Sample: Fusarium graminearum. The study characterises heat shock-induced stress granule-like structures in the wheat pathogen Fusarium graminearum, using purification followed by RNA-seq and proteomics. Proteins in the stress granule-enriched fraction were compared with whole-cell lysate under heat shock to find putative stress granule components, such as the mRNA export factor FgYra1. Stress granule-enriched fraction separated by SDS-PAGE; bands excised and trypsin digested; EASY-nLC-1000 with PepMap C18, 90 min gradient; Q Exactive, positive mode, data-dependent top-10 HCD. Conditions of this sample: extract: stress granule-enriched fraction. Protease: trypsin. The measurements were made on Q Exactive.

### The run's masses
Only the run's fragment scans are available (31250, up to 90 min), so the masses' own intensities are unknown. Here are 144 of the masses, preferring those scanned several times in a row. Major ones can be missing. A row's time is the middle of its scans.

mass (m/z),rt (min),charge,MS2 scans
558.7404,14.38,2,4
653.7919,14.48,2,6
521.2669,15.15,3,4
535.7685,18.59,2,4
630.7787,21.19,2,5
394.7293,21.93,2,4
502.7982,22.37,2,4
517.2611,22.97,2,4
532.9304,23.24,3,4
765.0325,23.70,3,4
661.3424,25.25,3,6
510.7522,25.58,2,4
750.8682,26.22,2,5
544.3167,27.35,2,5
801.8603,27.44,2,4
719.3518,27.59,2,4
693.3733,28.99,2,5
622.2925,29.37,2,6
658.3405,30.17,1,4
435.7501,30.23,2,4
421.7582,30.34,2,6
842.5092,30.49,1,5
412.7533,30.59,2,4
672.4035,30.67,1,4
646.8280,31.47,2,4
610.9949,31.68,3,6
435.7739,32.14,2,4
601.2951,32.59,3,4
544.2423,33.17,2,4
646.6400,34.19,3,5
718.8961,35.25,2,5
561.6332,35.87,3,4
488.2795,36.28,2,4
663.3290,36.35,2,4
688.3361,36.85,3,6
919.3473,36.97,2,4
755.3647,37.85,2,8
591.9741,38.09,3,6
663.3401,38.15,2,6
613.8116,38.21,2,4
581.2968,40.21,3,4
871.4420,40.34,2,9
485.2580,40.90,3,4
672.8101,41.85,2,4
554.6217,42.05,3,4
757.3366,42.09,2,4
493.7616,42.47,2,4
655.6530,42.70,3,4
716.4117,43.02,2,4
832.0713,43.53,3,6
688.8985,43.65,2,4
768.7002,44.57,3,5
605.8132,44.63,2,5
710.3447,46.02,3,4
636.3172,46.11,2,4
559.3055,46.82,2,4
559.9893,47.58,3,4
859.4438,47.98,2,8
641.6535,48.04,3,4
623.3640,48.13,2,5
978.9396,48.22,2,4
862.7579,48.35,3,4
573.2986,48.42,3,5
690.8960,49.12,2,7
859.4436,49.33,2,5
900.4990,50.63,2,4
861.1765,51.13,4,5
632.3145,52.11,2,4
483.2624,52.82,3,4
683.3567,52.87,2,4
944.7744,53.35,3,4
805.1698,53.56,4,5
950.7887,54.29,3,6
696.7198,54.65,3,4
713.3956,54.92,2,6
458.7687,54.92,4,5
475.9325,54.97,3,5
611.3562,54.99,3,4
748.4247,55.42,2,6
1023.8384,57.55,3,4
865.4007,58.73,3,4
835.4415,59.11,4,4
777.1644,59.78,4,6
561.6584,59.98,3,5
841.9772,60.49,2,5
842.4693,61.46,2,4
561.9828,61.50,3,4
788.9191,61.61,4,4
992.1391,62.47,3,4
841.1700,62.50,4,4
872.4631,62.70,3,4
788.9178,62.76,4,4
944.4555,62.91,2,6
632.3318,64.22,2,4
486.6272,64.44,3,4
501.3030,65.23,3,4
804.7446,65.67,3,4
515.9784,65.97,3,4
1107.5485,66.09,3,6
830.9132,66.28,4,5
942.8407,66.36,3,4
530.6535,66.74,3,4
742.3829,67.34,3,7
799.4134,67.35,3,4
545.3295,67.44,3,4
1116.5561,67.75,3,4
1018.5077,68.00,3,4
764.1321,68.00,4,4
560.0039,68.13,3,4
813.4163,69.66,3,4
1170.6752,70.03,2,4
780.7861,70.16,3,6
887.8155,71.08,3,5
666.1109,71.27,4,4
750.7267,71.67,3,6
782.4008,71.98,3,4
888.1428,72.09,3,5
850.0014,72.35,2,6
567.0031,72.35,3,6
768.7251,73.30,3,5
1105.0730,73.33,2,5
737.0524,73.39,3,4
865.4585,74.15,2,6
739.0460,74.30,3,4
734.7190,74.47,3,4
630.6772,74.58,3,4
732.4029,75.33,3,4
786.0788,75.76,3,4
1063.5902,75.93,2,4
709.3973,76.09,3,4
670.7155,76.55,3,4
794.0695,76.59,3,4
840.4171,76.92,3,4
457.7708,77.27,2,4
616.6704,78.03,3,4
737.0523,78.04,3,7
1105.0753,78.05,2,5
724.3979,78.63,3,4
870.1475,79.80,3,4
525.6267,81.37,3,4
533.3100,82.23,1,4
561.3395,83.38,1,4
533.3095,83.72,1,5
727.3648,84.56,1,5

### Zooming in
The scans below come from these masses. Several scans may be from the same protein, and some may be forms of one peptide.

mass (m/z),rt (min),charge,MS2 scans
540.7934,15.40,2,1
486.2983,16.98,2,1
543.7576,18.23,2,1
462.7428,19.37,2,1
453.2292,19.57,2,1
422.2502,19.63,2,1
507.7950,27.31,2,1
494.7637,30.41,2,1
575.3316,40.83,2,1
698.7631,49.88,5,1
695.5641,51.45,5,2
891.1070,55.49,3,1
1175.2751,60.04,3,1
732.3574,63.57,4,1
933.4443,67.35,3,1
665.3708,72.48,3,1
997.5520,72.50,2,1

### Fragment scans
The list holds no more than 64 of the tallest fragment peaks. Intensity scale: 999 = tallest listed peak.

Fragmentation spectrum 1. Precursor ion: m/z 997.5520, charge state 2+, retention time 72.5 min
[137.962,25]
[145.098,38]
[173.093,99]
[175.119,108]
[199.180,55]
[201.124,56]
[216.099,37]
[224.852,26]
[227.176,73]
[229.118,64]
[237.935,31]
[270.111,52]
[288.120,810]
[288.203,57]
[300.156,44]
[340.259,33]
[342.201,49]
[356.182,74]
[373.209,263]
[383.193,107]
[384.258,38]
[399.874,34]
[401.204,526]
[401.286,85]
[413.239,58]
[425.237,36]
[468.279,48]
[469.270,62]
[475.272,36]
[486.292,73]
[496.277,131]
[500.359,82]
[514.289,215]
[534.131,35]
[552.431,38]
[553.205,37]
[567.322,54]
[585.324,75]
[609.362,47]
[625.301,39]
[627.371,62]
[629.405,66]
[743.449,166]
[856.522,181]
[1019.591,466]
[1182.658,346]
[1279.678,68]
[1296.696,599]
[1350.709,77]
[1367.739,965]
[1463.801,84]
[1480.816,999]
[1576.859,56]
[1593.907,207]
What it could be:
  TADLILANYYINEVLLR (prob. 99%)
From: Peptidase M24 domain-containing protein (FUG_LOCUS245033, A0A2H3FHM6, Gibberella zeae)
Matched peaks: 145.098 a2, 173.093 b2, 175.119 y1, 199.180 int LI-CO, 201.124 int DL-CO, 227.176 int LI, 229.118 int DL, 270.111 b3-H2O, 288.120 b3, 288.203 y2, 300.156 int ADL, 340.259 int LIL, 342.201 int DLI, 373.209 a4, 383.193 b4-H2O, 384.258 y3-NH3, 401.204 b4, 401.286 y3, 413.239 int ADLI, 486.292 a5, 496.277 b5-H2O, 500.359 y4, 514.289 b5, 609.362 b6-H2O, 627.371 b6, 629.405 y5, 743.449 y6, 856.522 y7, 1019.591 y8, 1182.658 y9, 1279.678 y10-NH3, 1296.696 y10, 1350.709 y11-NH3, 1367.739 y11, 1463.801 y12-NH3, 1480.816 y12, 1576.859 y13-NH3, 1593.907 y13

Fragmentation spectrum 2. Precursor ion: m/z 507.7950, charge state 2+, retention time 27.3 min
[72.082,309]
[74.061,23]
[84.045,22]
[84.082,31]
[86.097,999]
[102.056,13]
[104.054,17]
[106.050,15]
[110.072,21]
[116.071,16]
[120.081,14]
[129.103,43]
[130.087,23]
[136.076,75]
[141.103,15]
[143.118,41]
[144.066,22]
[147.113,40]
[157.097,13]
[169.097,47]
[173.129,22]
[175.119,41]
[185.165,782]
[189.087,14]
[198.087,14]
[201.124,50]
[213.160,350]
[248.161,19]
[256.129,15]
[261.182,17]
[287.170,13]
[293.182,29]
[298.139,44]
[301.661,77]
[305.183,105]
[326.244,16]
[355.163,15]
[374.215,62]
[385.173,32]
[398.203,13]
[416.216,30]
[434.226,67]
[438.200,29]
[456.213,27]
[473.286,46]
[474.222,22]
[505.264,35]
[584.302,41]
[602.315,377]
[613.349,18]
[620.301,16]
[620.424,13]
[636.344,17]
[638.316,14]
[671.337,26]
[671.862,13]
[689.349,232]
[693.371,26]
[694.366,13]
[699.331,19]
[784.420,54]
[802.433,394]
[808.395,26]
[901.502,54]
What it could be:
  IVLSPAEGTK (prob. 99%)
From: Peptidase M24 domain-containing protein (FUG_LOCUS245033, A0A2H3FHM6, Gibberella zeae)
Matched peaks: 72.082 imm. V, 74.061 imm. T, 84.045 imm. E-H2O, 84.082 imm. K-NH3, 86.097 imm. L/I, 102.056 imm. E, 129.103 y1-H2O, 130.087 y1-NH3, 141.103 int PA-CO, 147.113 y1, 169.097 int PA, 173.129 int LS-CO, 185.165 a2, 201.124 int LS, 213.160 b2, 248.161 y2, 256.129 int SPA, 287.170 y3-H2O, 298.139 int PAE, 301.661 y6^2, 305.183 y3, 326.244 b3, 355.163 int PAEG, 385.173 int SPAE, 416.216 y4-H2O, 434.226 y4, 456.213 int PAEGT, 505.264 y5, 584.302 y6-H2O, 602.315 y6, 671.337 y7-H2O, 689.349 y7, 784.420 y8-H2O, 802.433 y8, 901.502 y9

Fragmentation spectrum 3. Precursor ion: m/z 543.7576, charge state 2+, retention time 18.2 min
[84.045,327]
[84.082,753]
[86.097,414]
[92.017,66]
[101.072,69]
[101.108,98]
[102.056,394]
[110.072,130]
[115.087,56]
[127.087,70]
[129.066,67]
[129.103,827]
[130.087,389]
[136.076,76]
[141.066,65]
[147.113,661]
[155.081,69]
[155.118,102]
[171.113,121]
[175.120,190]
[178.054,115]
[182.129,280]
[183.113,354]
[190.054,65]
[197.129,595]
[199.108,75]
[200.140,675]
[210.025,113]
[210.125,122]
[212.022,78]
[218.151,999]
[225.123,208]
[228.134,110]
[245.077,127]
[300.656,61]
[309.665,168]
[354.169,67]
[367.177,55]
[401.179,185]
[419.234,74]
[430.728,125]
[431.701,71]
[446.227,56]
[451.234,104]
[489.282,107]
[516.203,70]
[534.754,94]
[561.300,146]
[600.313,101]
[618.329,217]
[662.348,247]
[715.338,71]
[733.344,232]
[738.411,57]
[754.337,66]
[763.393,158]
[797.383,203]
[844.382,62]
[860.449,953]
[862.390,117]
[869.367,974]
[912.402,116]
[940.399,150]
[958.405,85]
What it could be:
  [Gln->pyro-Glu]-QLEDERDAK (prob. 99%)
From: Peptidase M24 domain-containing protein (FUG_LOCUS245033, A0A2H3FHM6, Gibberella zeae)
Matched peaks: 84.045 a1, 84.082 imm. K-NH3, 86.097 imm. L/I, 101.072 imm. Q, 101.108 imm. K, 102.056 imm. E, 129.103 y1-H2O, 130.087 y1-NH3, 147.113 y1, 197.129 a2, 200.140 y2-H2O, 218.151 y2, 225.123 b2, 245.077 int ED, 300.656 y5-H2O^2, 309.665 y5^2, 354.169 b3, 367.177 y6^2, 401.179 int DER, 431.701 y7^2, 489.282 y4, 516.203 int DERD, 534.754 precursor-H2O^2, 600.313 y5-H2O, 618.329 y5, 715.338 y6-H2O, 733.344 y6, 754.337 b6, 844.382 y7-H2O, 862.390 y7, 869.367 b7, 912.402 a8, 940.399 b8

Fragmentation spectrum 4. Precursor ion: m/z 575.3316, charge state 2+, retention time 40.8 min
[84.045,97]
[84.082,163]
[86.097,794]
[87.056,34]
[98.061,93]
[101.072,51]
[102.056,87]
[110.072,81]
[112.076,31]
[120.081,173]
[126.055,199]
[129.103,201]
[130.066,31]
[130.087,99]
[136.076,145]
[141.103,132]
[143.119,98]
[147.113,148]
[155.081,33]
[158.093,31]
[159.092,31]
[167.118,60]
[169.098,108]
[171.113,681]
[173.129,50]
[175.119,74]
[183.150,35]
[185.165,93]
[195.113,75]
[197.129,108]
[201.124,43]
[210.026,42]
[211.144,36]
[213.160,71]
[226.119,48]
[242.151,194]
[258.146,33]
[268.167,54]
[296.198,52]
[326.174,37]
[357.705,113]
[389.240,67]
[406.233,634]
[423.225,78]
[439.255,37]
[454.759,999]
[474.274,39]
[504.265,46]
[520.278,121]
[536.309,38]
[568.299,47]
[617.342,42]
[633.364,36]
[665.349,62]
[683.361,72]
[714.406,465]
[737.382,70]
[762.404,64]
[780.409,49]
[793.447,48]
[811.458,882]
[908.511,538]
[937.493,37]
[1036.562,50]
What it could be:
  LGAPPPLDLEK (prob. 99%)
From: Peptidase M24 domain-containing protein (FUG_LOCUS245033, A0A2H3FHM6, Gibberella zeae)
Matched peaks: 84.045 imm. E-H2O, 84.082 imm. K-NH3, 86.097 imm. L/I, 102.056 imm. E, 129.103 y1-H2O, 130.087 y1-NH3, 141.103 int AP-CO, 143.119 a2, 147.113 y1, 167.118 int PP-CO, 169.098 int AP, 171.113 b2, 183.150 int PL-CO, 195.113 int PP, 211.144 int PL, 226.119 int GAP, 242.151 b3, 258.146 y2-H2O, 326.174 int PLD, 357.705 y6^2, 389.240 y3, 406.233 y7^2, 423.225 int PPLD, 439.255 int PLDL, 454.759 y8^2, 504.265 y4, 520.278 int PPPLD, 536.309 int PPLDL, 568.299 int PLDLE, 633.364 int PPPLDL, 665.349 int PPLDLE, 714.406 y6, 793.447 y7-H2O, 811.458 y7, 908.511 y8, 1036.562 y10

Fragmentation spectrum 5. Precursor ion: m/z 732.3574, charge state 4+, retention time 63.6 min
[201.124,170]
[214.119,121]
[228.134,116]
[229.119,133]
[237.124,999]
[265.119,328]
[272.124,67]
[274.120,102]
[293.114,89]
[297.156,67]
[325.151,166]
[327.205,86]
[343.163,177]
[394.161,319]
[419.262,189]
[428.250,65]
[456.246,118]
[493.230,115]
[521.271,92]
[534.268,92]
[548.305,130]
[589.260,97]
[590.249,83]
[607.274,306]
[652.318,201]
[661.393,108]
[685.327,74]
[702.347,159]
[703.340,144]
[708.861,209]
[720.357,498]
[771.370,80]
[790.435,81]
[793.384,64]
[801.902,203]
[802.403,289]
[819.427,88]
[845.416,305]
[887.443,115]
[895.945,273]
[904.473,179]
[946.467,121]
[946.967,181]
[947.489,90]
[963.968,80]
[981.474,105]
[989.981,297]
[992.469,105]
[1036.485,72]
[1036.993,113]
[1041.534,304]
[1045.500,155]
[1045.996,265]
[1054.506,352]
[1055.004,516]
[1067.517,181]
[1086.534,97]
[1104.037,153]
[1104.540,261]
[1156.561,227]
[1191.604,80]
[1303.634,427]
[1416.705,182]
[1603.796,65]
What it could be:
  TYEVNIVESTTSWLFDHNEIEGSKK (prob. 99%)
From: Peptidase M24 domain-containing protein (FUG_LOCUS245033, A0A2H3FHM6, Gibberella zeae)
Matched peaks: 201.124 int EV-CO, 214.119 int VN, 228.134 int NI, 229.119 int EV, 237.124 a2, 265.119 b2, 274.120 int SW, 293.114 int YE, 325.151 int EVN-H2O, 327.205 int VNI, 343.163 int EVN, 394.161 b3, 419.262 y4, 456.246 int EVNI, 493.230 b4, 521.271 y9^2, 548.305 y5, 589.260 b5-H2O, 590.249 b5-NH3, 607.274 b5, 652.318 y11^2, 661.393 y6, 702.347 b6-H2O, 703.340 y18^3, 708.861 y12^2, 720.357 b6, 790.435 y7, 793.384 y13-NH3^2, 801.902 y13^2, 802.403 b7-NH3, 819.427 b7, 845.416 y14^2, 887.443 y8-NH3, 895.945 y15^2, 904.473 y8, 946.467 y16^2, 946.967 y16^2 M+1, 981.474 y17-NH3^2, 989.981 y17^2, 1041.534 y9, 1045.500 y18-H2O^2, 1045.996 y18-NH3^2, 1054.506 y18^2, 1055.004 y18^2 M+1, 1104.037 y19^2, 1104.540 y19^2 M+1, 1156.561 y10, 1303.634 y11, 1416.705 y12

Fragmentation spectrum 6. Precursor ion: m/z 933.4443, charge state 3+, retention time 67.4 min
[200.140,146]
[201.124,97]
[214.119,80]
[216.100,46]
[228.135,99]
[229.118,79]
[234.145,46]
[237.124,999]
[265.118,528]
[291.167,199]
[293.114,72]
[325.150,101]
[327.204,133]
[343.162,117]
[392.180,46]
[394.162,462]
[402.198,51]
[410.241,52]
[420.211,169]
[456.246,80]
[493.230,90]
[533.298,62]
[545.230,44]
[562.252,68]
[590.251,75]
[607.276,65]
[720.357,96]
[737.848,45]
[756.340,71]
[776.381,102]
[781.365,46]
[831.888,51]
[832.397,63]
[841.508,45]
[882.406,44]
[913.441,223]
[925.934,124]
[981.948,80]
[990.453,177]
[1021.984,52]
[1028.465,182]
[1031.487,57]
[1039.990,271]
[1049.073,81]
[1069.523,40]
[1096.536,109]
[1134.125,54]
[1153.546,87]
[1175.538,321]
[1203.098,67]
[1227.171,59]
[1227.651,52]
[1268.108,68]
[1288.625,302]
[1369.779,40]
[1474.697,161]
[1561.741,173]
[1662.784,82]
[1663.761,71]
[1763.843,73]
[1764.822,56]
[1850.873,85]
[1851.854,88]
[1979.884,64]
Against scan 5, the neutral mass is about 128.09 Da lighter. Recurring here: that scan's b2, b3, b4, b5 and b6. Shifted by that mass: scan 5's y4 to 291.167 (y3 here), y5 to 420.211 (y4 here), y6 to 533.298 (y5 here), y8 to 776.381 (y7 here), y9 to 913.441 (y8 here).
What it could be:
  TYEVNIVESTTSWLFDHNEIEGSK (prob. 99%)
From: Peptidase M24 domain-containing protein (FUG_LOCUS245033, A0A2H3FHM6, Gibberella zeae)
Matched peaks: 200.140 int NI-CO, 201.124 int EV-CO, 214.119 int VN, 228.135 int NI, 229.118 int EV, 234.145 y2, 237.124 a2, 265.118 b2, 291.167 y3, 293.114 int YE, 325.150 int EVN-H2O, 327.204 int VNI, 343.162 int EVN, 392.180 int YEV, 394.162 b3, 402.198 y4-H2O, 420.211 y4, 456.246 int EVNI, 493.230 b4, 533.298 y5, 590.251 b5-NH3, 607.276 b5, 720.357 b6, 737.848 y12^2, 776.381 y7, 781.365 y13^2, 831.888 y14^2, 832.397 y14^2 M+1, 882.406 y15^2, 913.441 y8, 925.934 y16^2, 981.948 y17-NH3^2, 990.453 y17^2, 1028.465 y9, 1031.487 y18-NH3^2, 1039.990 y18^2, 1096.536 y19^2, 1153.546 y20^2, 1175.538 y10, 1203.098 y21^2, 1288.625 y11, 1474.697 y12, 1561.741 y13, 1662.784 y14, 1763.843 y15, 1850.873 y16, 1979.884 y17

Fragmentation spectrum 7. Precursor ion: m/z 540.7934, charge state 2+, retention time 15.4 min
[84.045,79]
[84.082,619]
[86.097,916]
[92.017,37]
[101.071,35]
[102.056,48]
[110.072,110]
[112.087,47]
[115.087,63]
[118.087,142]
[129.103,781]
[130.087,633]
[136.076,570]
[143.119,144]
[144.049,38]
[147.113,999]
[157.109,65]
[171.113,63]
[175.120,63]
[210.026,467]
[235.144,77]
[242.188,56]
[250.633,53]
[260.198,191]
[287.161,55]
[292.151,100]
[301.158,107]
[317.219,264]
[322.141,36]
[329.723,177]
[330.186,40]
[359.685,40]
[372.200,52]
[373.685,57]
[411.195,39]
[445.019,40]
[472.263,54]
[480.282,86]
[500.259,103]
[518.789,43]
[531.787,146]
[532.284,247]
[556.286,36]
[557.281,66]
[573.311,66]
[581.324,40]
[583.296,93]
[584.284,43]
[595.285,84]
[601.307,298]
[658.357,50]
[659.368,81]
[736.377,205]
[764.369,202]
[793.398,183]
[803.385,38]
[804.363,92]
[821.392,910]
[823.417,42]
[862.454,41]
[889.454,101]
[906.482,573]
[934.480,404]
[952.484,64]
What it could be:
  RTNQTYGLK (prob. 99%)
From: Peptidase M24 domain-containing protein (FUG_LOCUS245033, A0A2H3FHM6, Gibberella zeae)
Matched peaks: 84.045 imm. Q-NH3, 84.082 imm. K-NH3, 86.097 imm. L/I, 101.071 imm. Q, 112.087 imm. R-NH3, 129.103 y1-H2O, 130.087 y1-NH3, 136.076 imm. Y, 143.119 int GL-CO, 147.113 y1, 171.113 int GL, 242.188 y2-H2O, 250.633 b4^2, 260.198 y2, 292.151 b5-H2O^2, 301.158 b5^2, 317.219 y3, 322.141 int TYG, 372.200 b3, 373.685 b6-H2O^2, 411.195 b7^2, 472.263 a4, 480.282 y4, 500.259 b4, 531.787 precursor-H2O^2, 532.284 precursor-NH3^2, 573.311 a5, 583.296 b5-H2O, 584.284 b5-NH3, 601.307 b5, 736.377 a6, 764.369 b6, 793.398 a7, 803.385 b7-H2O, 804.363 b7-NH3, 821.392 b7, 906.482 a8, 934.480 b8

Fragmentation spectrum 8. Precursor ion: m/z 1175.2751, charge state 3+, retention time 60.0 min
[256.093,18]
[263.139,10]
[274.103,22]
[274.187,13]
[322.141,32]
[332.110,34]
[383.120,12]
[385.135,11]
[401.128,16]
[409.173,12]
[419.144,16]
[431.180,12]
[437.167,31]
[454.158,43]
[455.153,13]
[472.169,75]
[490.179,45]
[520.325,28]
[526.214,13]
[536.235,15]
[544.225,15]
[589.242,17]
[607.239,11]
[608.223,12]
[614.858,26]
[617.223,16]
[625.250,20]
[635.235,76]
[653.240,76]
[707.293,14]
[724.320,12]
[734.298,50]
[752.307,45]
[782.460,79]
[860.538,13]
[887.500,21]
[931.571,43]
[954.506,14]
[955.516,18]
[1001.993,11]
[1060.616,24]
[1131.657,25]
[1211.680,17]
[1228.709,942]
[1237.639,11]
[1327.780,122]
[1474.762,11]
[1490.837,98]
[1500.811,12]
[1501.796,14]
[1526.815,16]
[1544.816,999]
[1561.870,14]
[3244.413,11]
What it could be: no peptide assigned

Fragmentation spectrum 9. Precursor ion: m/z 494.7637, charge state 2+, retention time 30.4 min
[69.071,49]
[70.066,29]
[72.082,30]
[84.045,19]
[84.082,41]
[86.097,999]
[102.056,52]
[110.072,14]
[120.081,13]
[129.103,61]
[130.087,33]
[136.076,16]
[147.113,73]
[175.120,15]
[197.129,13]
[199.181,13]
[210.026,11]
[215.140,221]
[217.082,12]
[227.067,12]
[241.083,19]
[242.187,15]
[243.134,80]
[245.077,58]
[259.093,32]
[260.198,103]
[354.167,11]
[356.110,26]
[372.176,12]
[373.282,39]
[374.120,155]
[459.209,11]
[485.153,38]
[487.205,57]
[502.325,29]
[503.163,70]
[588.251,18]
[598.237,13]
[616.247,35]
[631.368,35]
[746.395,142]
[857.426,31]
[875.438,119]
What it could be:
  IEDEEILK (prob. 99%)
From: Peptidase M24 domain-containing protein (FUG_LOCUS245033, A0A2H3FHM6, Gibberella zeae)
Matched peaks: 84.045 imm. E-H2O, 84.082 imm. K-NH3, 86.097 imm. L/I, 102.056 imm. E, 129.103 y1-H2O, 130.087 y1-NH3, 147.113 y1, 215.140 a2, 217.082 int ED-CO, 227.067 int ED-H2O, 241.083 int EE-H2O, 242.187 y2-H2O, 243.134 b2, 245.077 int ED, 259.093 int EE, 260.198 y2, 354.167 int EEI-H2O, 356.110 int EDE-H2O, 372.176 int EEI, 373.282 y3, 374.120 int EDE, 459.209 a4, 487.205 b4, 502.325 y4, 503.163 int EDEE, 588.251 a5, 598.237 b5-H2O, 616.247 b5, 631.368 y5, 746.395 y6, 857.426 y7-H2O, 875.438 y7

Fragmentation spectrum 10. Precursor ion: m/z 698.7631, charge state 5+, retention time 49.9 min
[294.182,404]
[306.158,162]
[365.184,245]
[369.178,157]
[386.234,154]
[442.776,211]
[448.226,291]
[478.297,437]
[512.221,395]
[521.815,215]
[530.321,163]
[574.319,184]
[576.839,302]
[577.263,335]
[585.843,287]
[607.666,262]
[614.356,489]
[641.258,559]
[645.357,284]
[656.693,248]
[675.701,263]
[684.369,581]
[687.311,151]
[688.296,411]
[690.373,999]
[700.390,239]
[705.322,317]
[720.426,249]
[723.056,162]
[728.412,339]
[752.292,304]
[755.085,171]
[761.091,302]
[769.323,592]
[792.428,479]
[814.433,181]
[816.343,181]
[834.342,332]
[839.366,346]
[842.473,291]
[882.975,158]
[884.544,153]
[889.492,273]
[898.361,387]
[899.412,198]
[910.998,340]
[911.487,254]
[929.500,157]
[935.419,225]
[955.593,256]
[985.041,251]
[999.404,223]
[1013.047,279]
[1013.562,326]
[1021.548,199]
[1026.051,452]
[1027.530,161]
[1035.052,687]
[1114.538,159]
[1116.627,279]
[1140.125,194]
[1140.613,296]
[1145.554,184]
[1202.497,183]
What it could be:
  LVPAHIRPVLASQGLDIDHFTPLTEQEM[Oxidation]M[Oxidation]AK (prob. 90%)
From: Protein kinase domain-containing protein (FUG_LOCUS122030, A0A2H3HJG0, Gibberella zeae)
Matched peaks: 365.184 y3, 442.776 b8^2, 512.221 y4, 577.263 y5-CH4SO, 641.258 y5, 705.322 y6-CH4SO, 720.426 b14^2, 752.292 y6-NH3, 761.091 b21^3, 769.323 y6, 884.544 b8, 898.361 y7, 999.404 y8, 1145.554 y10-CH4SO

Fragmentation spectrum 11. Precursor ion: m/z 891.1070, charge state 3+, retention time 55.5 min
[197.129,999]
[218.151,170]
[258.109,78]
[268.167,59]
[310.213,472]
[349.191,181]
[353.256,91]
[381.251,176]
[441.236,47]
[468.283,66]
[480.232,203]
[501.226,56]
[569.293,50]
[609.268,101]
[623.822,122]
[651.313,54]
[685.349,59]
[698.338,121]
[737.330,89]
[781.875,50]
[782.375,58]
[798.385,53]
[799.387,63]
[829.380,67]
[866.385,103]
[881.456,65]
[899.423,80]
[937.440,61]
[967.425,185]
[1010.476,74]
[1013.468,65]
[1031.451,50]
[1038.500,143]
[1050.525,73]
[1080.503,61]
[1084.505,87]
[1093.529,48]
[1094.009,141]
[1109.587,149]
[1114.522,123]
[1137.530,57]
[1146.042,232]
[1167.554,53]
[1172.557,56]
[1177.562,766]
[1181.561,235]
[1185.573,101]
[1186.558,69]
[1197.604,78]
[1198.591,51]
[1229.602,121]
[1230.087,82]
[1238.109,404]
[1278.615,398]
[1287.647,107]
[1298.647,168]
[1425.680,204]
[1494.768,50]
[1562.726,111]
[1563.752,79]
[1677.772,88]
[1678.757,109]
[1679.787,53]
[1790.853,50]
What it could be:
  PVLASQGLDIDHFTPLTEQEMMAK (prob. 99%)
From: Protein kinase domain-containing protein (FUG_LOCUS122030, A0A2H3HJG0, Gibberella zeae)
Matched peaks: 197.129 b2, 218.151 y2, 258.109 int EQ, 310.213 b3, 349.191 y3, 353.256 a4, 381.251 b4, 441.236 int PLTE, 468.283 b5, 480.232 y4, 569.293 int PLTEQ, 609.268 y5, 623.822 b12^2, 698.338 int PLTEQE, 737.330 y6, 781.875 y13^2, 782.375 y13^2 M+1, 866.385 y7, 967.425 y8, 1038.500 y18^2, 1080.503 y9, 1093.529 y19-H2O^2, 1094.009 y19-NH3^2, 1109.587 b11, 1137.530 y20-NH3^2, 1146.042 y20^2, 1172.557 y21-H2O^2, 1177.562 y10, 1181.561 y21^2, 1238.109 y22^2, 1278.615 y11, 1287.647 y23^2, 1425.680 y12, 1494.768 b14, 1562.726 y13, 1677.772 y14, 1790.853 y15

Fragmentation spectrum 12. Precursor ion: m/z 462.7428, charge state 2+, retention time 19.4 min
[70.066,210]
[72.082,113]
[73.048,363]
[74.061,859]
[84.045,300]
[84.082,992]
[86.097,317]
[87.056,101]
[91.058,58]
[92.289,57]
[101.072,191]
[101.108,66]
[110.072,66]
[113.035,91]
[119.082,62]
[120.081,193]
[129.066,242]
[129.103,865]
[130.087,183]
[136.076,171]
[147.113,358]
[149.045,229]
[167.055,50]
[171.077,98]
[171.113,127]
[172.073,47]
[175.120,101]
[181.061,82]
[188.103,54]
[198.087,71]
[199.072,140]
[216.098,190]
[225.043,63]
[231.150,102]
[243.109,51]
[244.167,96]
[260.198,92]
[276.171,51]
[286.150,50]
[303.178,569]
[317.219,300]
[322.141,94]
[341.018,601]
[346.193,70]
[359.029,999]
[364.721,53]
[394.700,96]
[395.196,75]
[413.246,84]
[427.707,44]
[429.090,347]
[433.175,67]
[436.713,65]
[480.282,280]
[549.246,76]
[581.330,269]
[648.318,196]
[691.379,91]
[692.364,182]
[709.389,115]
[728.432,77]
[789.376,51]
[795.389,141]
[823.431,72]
Relative to scan 7, the neutral mass is about 156.10 Da lighter. Recurring here: that scan's y1, y2, y3 and y4. Shifted by that mass: that scan's b3 to 216.098 (b2 here).
What it could be:
  TNQTYGLK (prob. 99%)
From: Peptidase M24 domain-containing protein (FUG_LOCUS245033, A0A2H3FHM6, Gibberella zeae)
Matched peaks: 74.061 a1, 84.045 imm. Q-NH3, 84.082 imm. K-NH3, 86.097 imm. L/I, 87.056 imm. N, 101.072 imm. Q, 101.108 imm. K, 129.103 y1-H2O, 130.087 y1-NH3, 136.076 imm. Y, 147.113 y1, 188.103 a2, 198.087 b2-H2O, 199.072 b2-NH3, 216.098 b2, 260.198 y2, 317.219 y3, 322.141 int TYG, 346.193 y6-H2O^2, 480.282 y4, 581.330 y5, 691.379 y6-H2O, 692.364 y6-NH3, 709.389 y6, 823.431 y7

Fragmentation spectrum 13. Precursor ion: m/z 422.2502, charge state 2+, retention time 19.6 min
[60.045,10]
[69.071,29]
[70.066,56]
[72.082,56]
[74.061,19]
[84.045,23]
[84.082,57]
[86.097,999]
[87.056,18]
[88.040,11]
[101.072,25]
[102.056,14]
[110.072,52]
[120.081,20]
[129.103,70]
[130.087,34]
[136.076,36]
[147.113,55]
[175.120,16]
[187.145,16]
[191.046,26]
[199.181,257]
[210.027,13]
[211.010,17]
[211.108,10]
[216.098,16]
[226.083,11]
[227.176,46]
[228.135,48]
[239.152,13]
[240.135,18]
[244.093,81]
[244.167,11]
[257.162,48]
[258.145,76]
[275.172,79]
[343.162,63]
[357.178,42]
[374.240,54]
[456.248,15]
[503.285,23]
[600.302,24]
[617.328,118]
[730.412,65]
What it could be:
  ILNEVQK (prob. 99%)
From: Peptidase M24 domain-containing protein (FUG_LOCUS245033, A0A2H3FHM6, Gibberella zeae)
Matched peaks: 72.082 imm. V, 84.045 imm. E-H2O, 84.082 imm. K-NH3, 86.097 imm. L/I, 87.056 imm. N, 101.072 imm. Q, 102.056 imm. E, 129.103 y1-H2O, 130.087 y1-NH3, 147.113 y1, 199.181 a2, 216.098 int NE-CO, 226.083 int NE-H2O, 227.176 b2, 228.135 int LN, 244.093 int NE, 257.162 y2-H2O, 258.145 y2-NH3, 275.172 y2, 343.162 int NEV, 357.178 int LNE, 374.240 y3, 456.248 int LNEV, 503.285 y4, 600.302 y5-NH3, 617.328 y5, 730.412 y6

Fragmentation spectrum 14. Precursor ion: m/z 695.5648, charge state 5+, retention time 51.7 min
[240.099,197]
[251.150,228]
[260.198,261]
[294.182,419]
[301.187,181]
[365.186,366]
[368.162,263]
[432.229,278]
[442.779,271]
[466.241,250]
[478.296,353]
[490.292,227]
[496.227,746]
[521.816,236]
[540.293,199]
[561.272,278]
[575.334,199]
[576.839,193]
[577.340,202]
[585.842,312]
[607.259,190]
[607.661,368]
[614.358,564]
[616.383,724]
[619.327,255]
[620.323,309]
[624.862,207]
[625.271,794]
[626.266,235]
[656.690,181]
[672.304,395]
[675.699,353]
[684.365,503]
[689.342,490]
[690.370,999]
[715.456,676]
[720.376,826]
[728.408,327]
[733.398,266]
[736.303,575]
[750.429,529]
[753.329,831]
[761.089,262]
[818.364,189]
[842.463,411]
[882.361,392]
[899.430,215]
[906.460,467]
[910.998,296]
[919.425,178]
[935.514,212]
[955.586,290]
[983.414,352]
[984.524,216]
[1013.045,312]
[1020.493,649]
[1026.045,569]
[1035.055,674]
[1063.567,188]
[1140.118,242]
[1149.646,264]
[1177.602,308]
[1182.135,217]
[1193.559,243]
Compared with scan 10, the neutral mass is about 15.99 Da lighter. The peaks in common include that scan's b8^2, b21^3 and y3. Moved by the same mass: that scan's y4 to 496.227, y5 to 625.271, y6 to 753.329, y8 to 983.414.
What it could be:
  LVPAHIRPVLASQGLDIDHFTPLTEQEMM[Oxidation]AK (prob. 80%)
  LVPAHIRPVLASQGLDIDHFTPLTEQEM[Oxidation]MAK (prob. 10%)
From: Protein kinase domain-containing protein (FUG_LOCUS122030, A0A2H3HJG0, Gibberella zeae)
Matched peaks, taking the likeliest candidate: 301.187 y3-CH4SO, 365.186 y3, 368.162 y6-H2O^2, 432.229 y4-CH4SO, 442.779 b8^2, 496.227 y4, 561.272 y5-CH4SO, 607.259 y5-H2O, 625.271 y5, 736.303 y6-NH3, 753.329 y6, 761.089 b21^3, 919.425 y8-CH4SO, 983.414 y8, 1193.559 y10

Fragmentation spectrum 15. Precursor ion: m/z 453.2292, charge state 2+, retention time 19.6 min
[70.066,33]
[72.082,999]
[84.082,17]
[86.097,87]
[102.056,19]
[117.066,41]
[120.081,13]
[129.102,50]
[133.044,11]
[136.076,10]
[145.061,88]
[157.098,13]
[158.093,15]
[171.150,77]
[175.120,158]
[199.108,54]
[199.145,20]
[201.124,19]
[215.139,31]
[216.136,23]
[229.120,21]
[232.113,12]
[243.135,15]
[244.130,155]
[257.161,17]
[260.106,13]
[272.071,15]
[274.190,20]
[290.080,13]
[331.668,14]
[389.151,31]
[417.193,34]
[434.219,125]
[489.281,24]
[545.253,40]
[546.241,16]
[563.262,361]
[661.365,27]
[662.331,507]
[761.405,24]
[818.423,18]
What it could be:
  SGVVEC[Carbamidomethyl]VR (prob. 99%)
From: Peptidase M24 domain-containing protein (FUG_LOCUS245033, A0A2H3FHM6, Gibberella zeae)
Matched peaks: 72.082 imm. V, 102.056 imm. E, 117.066 a2, 129.102 int GV-CO, 133.044 imm. C(cam), 145.061 b2, 157.098 int GV, 158.093 y1-NH3, 171.150 int VV-CO, 175.120 y1, 199.145 int VV, 201.124 int VE-CO, 216.136 a3, 229.120 int VE, 232.113 int C[Carbamidomethyl]V-CO, 244.130 b3, 257.161 y2-NH3, 260.106 int C[Carbamidomethyl]V, 272.071 int EC[Carbamidomethyl]-H2O, 274.190 y2, 290.080 int EC[Carbamidomethyl], 331.668 y5^2, 389.151 int VEC[Carbamidomethyl], 417.193 y3-NH3, 434.219 y3, 545.253 y4-H2O, 546.241 y4-NH3, 563.262 y4, 662.331 y5, 761.405 y6, 818.423 y7

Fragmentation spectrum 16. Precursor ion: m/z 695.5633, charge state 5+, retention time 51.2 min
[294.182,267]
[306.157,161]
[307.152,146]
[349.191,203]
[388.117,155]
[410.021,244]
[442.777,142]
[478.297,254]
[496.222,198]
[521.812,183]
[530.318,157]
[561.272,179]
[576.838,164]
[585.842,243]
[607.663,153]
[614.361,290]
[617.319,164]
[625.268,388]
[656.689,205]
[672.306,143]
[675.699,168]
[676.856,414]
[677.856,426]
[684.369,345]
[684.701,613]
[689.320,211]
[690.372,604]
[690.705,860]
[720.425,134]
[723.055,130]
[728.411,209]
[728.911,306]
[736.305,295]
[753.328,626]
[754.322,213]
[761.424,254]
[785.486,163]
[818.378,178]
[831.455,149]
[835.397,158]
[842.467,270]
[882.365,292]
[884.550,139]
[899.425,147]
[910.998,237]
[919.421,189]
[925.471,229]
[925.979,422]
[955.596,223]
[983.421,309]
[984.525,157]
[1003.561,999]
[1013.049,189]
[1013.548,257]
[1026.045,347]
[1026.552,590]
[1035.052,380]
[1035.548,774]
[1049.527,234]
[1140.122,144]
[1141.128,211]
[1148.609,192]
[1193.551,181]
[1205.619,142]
Against scan 10, this peptide measures about 16.00 Da lighter. The peaks in common include scan 10's b8, b8^2 and b14^2. Moved by the same mass: scan 10's y3 to 349.191, y4 to 496.222, y5 to 625.268, y6 to 753.328, y7 to 882.365.
What it could be:
  LVPAHIRPVLASQGLDIDHFTPLTEQEM[Oxidation]MAK (prob. 65%)
  LVPAHIRPVLASQGLDIDHFTPLTEQEMM[Oxidation]AK (prob. 25%)
From: Protein kinase domain-containing protein (FUG_LOCUS122030, A0A2H3HJG0, Gibberella zeae)
Matched peaks, taking the likeliest candidate: 349.191 y3, 442.777 b8^2, 496.222 y4, 561.272 y5-CH4SO, 625.268 y5, 720.425 b14^2, 736.305 y6-NH3, 753.328 y6, 882.365 y7, 884.550 b8, 919.421 y8-CH4SO, 983.421 y8, 1141.128 b21^2, 1193.551 y10

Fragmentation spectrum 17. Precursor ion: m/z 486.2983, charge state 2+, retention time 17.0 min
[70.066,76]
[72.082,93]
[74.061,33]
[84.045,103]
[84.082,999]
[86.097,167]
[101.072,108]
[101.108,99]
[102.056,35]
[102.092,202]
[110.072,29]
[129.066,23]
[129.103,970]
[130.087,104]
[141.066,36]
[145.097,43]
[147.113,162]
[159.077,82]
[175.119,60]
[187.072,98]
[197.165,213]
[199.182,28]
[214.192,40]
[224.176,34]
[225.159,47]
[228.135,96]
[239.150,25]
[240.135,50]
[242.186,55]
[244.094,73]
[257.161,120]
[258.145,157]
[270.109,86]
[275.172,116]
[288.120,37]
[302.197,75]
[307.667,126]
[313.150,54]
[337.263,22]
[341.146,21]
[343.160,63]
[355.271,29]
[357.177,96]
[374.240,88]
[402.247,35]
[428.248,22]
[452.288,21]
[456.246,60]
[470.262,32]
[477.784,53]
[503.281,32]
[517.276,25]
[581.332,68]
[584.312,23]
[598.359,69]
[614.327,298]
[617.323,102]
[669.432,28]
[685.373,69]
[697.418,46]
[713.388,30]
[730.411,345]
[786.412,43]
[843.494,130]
Relative to scan 13, this peptide measures about 128.10 Da heavier. Recurring here: that scan's y1, y2, y3, y4, y5 and y6. Shifted by that mass: that scan's b2 to 355.271 (b3 here).
What it could be:
  KILNEVQK (prob. 99%)
From: Peptidase M24 domain-containing protein (FUG_LOCUS245033, A0A2H3FHM6, Gibberella zeae)
Matched peaks: 72.082 imm. V, 84.045 imm. E-H2O, 84.082 imm. K-NH3, 86.097 imm. L/I, 101.072 imm. Q, 101.108 a1, 102.056 imm. E, 129.103 y1-H2O, 130.087 y1-NH3, 147.113 y1, 214.192 a2, 224.176 b2-H2O, 225.159 b2-NH3, 242.186 b2, 257.161 y2-H2O, 258.145 y2-NH3, 275.172 y2, 337.263 b3-H2O, 343.160 int NEV, 355.271 b3, 357.177 int LNE, 374.240 y3, 452.288 b4-NH3, 456.246 int LNEV, 470.262 int ILNE, 477.784 precursor-NH3^2, 503.281 y4, 581.332 b5-NH3, 598.359 b5, 617.323 y5, 669.432 a6, 697.418 b6, 713.388 y6-NH3, 730.411 y6, 843.494 y7

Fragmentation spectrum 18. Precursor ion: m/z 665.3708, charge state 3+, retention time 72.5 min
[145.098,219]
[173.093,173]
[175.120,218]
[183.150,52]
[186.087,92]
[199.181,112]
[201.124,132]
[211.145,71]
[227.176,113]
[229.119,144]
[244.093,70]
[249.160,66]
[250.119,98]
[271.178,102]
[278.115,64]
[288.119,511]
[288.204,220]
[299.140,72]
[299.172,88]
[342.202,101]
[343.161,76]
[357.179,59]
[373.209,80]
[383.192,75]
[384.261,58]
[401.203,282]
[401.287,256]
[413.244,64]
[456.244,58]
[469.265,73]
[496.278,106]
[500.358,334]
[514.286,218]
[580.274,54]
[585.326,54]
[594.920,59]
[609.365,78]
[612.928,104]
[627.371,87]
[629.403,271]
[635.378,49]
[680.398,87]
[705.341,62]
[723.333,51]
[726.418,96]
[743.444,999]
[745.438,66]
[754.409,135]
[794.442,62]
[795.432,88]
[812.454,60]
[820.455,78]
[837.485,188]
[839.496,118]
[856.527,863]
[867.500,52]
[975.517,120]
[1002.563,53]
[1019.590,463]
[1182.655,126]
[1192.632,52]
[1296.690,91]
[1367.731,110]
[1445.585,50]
Same neutral mass as scan 1, at another charge and at about the same time. The peaks in common include scan 1's y4, y5, y6, y7, y8, y9, y10 and y11.
What it could be:
  TADLILANYYINEVLLR (prob. 99%)
From: Peptidase M24 domain-containing protein (FUG_LOCUS245033, A0A2H3FHM6, Gibberella zeae)
Matched peaks: 145.098 a2, 173.093 b2, 175.120 y1, 186.087 int AN, 199.181 int LI-CO, 201.124 int DL-CO, 227.176 int LI, 229.119 int DL, 244.093 int NE, 250.119 int NY-CO, 271.178 y2-NH3, 278.115 int NY, 288.119 b3, 288.204 y2, 299.172 int LAN, 342.202 int DLI, 343.161 int NEV, 357.179 int INE, 373.209 a4, 383.192 b4-H2O, 384.261 y3-NH3, 401.203 b4, 401.287 y3, 456.244 int INEV, 496.278 b5-H2O, 500.358 y4, 514.286 b5, 609.365 b6-H2O, 627.371 b6, 629.403 y5, 680.398 b7-H2O, 726.418 y6-NH3, 743.444 y6, 794.442 b8-H2O, 795.432 b8-NH3, 812.454 b8, 839.496 y7-NH3, 856.527 y7, 975.517 b9, 1002.563 y8-NH3, 1019.590 y8, 1182.655 y9, 1296.690 y10, 1367.731 y11

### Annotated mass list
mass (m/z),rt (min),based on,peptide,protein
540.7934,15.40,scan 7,RTNQTYGLK,Peptidase M24 domain-containing protein (A0A2H3FHM6)
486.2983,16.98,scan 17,KILNEVQK,Peptidase M24 domain-containing protein (A0A2H3FHM6)
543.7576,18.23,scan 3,[Gln->pyro-Glu]-QLEDERDAK,Peptidase M24 domain-containing protein (A0A2H3FHM6)
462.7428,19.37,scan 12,TNQTYGLK,Peptidase M24 domain-containing protein (A0A2H3FHM6)
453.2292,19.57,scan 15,SGVVEC[Carbamidomethyl]VR,Peptidase M24 domain-containing protein (A0A2H3FHM6)
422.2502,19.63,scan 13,ILNEVQK,Peptidase M24 domain-containing protein (A0A2H3FHM6)
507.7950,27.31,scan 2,IVLSPAEGTK,Peptidase M24 domain-containing protein (A0A2H3FHM6)
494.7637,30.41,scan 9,IEDEEILK,Peptidase M24 domain-containing protein (A0A2H3FHM6)
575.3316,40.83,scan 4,LGAPPPLDLEK,Peptidase M24 domain-containing protein (A0A2H3FHM6)
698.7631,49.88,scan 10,LVPAHIRPVLASQGLDIDHFTPLTEQEM[Oxidation]M[Oxidation]AK,Protein kinase domain-containing protein (A0A2H3HJG0)
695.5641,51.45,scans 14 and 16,LVPAHIRPVLASQGLDIDHFTPLTEQEMM[Oxidation]AK (site uncertain),Protein kinase domain-containing protein (A0A2H3HJG0)
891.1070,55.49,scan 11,PVLASQGLDIDHFTPLTEQEMMAK,Protein kinase domain-containing protein (A0A2H3HJG0)
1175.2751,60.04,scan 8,unassigned,-
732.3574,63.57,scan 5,TYEVNIVESTTSWLFDHNEIEGSKK,Peptidase M24 domain-containing protein (A0A2H3FHM6)
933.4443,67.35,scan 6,TYEVNIVESTTSWLFDHNEIEGSK,Peptidase M24 domain-containing protein (A0A2H3FHM6)
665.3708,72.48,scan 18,TADLILANYYINEVLLR,Peptidase M24 domain-containing protein (A0A2H3FHM6)
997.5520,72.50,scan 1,TADLILANYYINEVLLR,Peptidase M24 domain-containing protein (A0A2H3FHM6)

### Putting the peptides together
- Scans 1, 2, 3, 4, 5, 6, 7, 9, 12, 13, 15, 17 and 18: 12 peptides of Peptidase M24 domain-containing protein (FUG_LOCUS245033, A0A2H3FHM6, Gibberella zeae). These scans cover residues 143-159, 199-233, 269-277, 283-290, 301-317, 352-362 and 369-376 of its 405 residues.
- Scans 10, 11, 14 and 16: 2 peptides of Protein kinase domain-containing protein (FUG_LOCUS122030, A0A2H3HJG0, Gibberella zeae). These scans cover residues 362-392 of its 394 residues.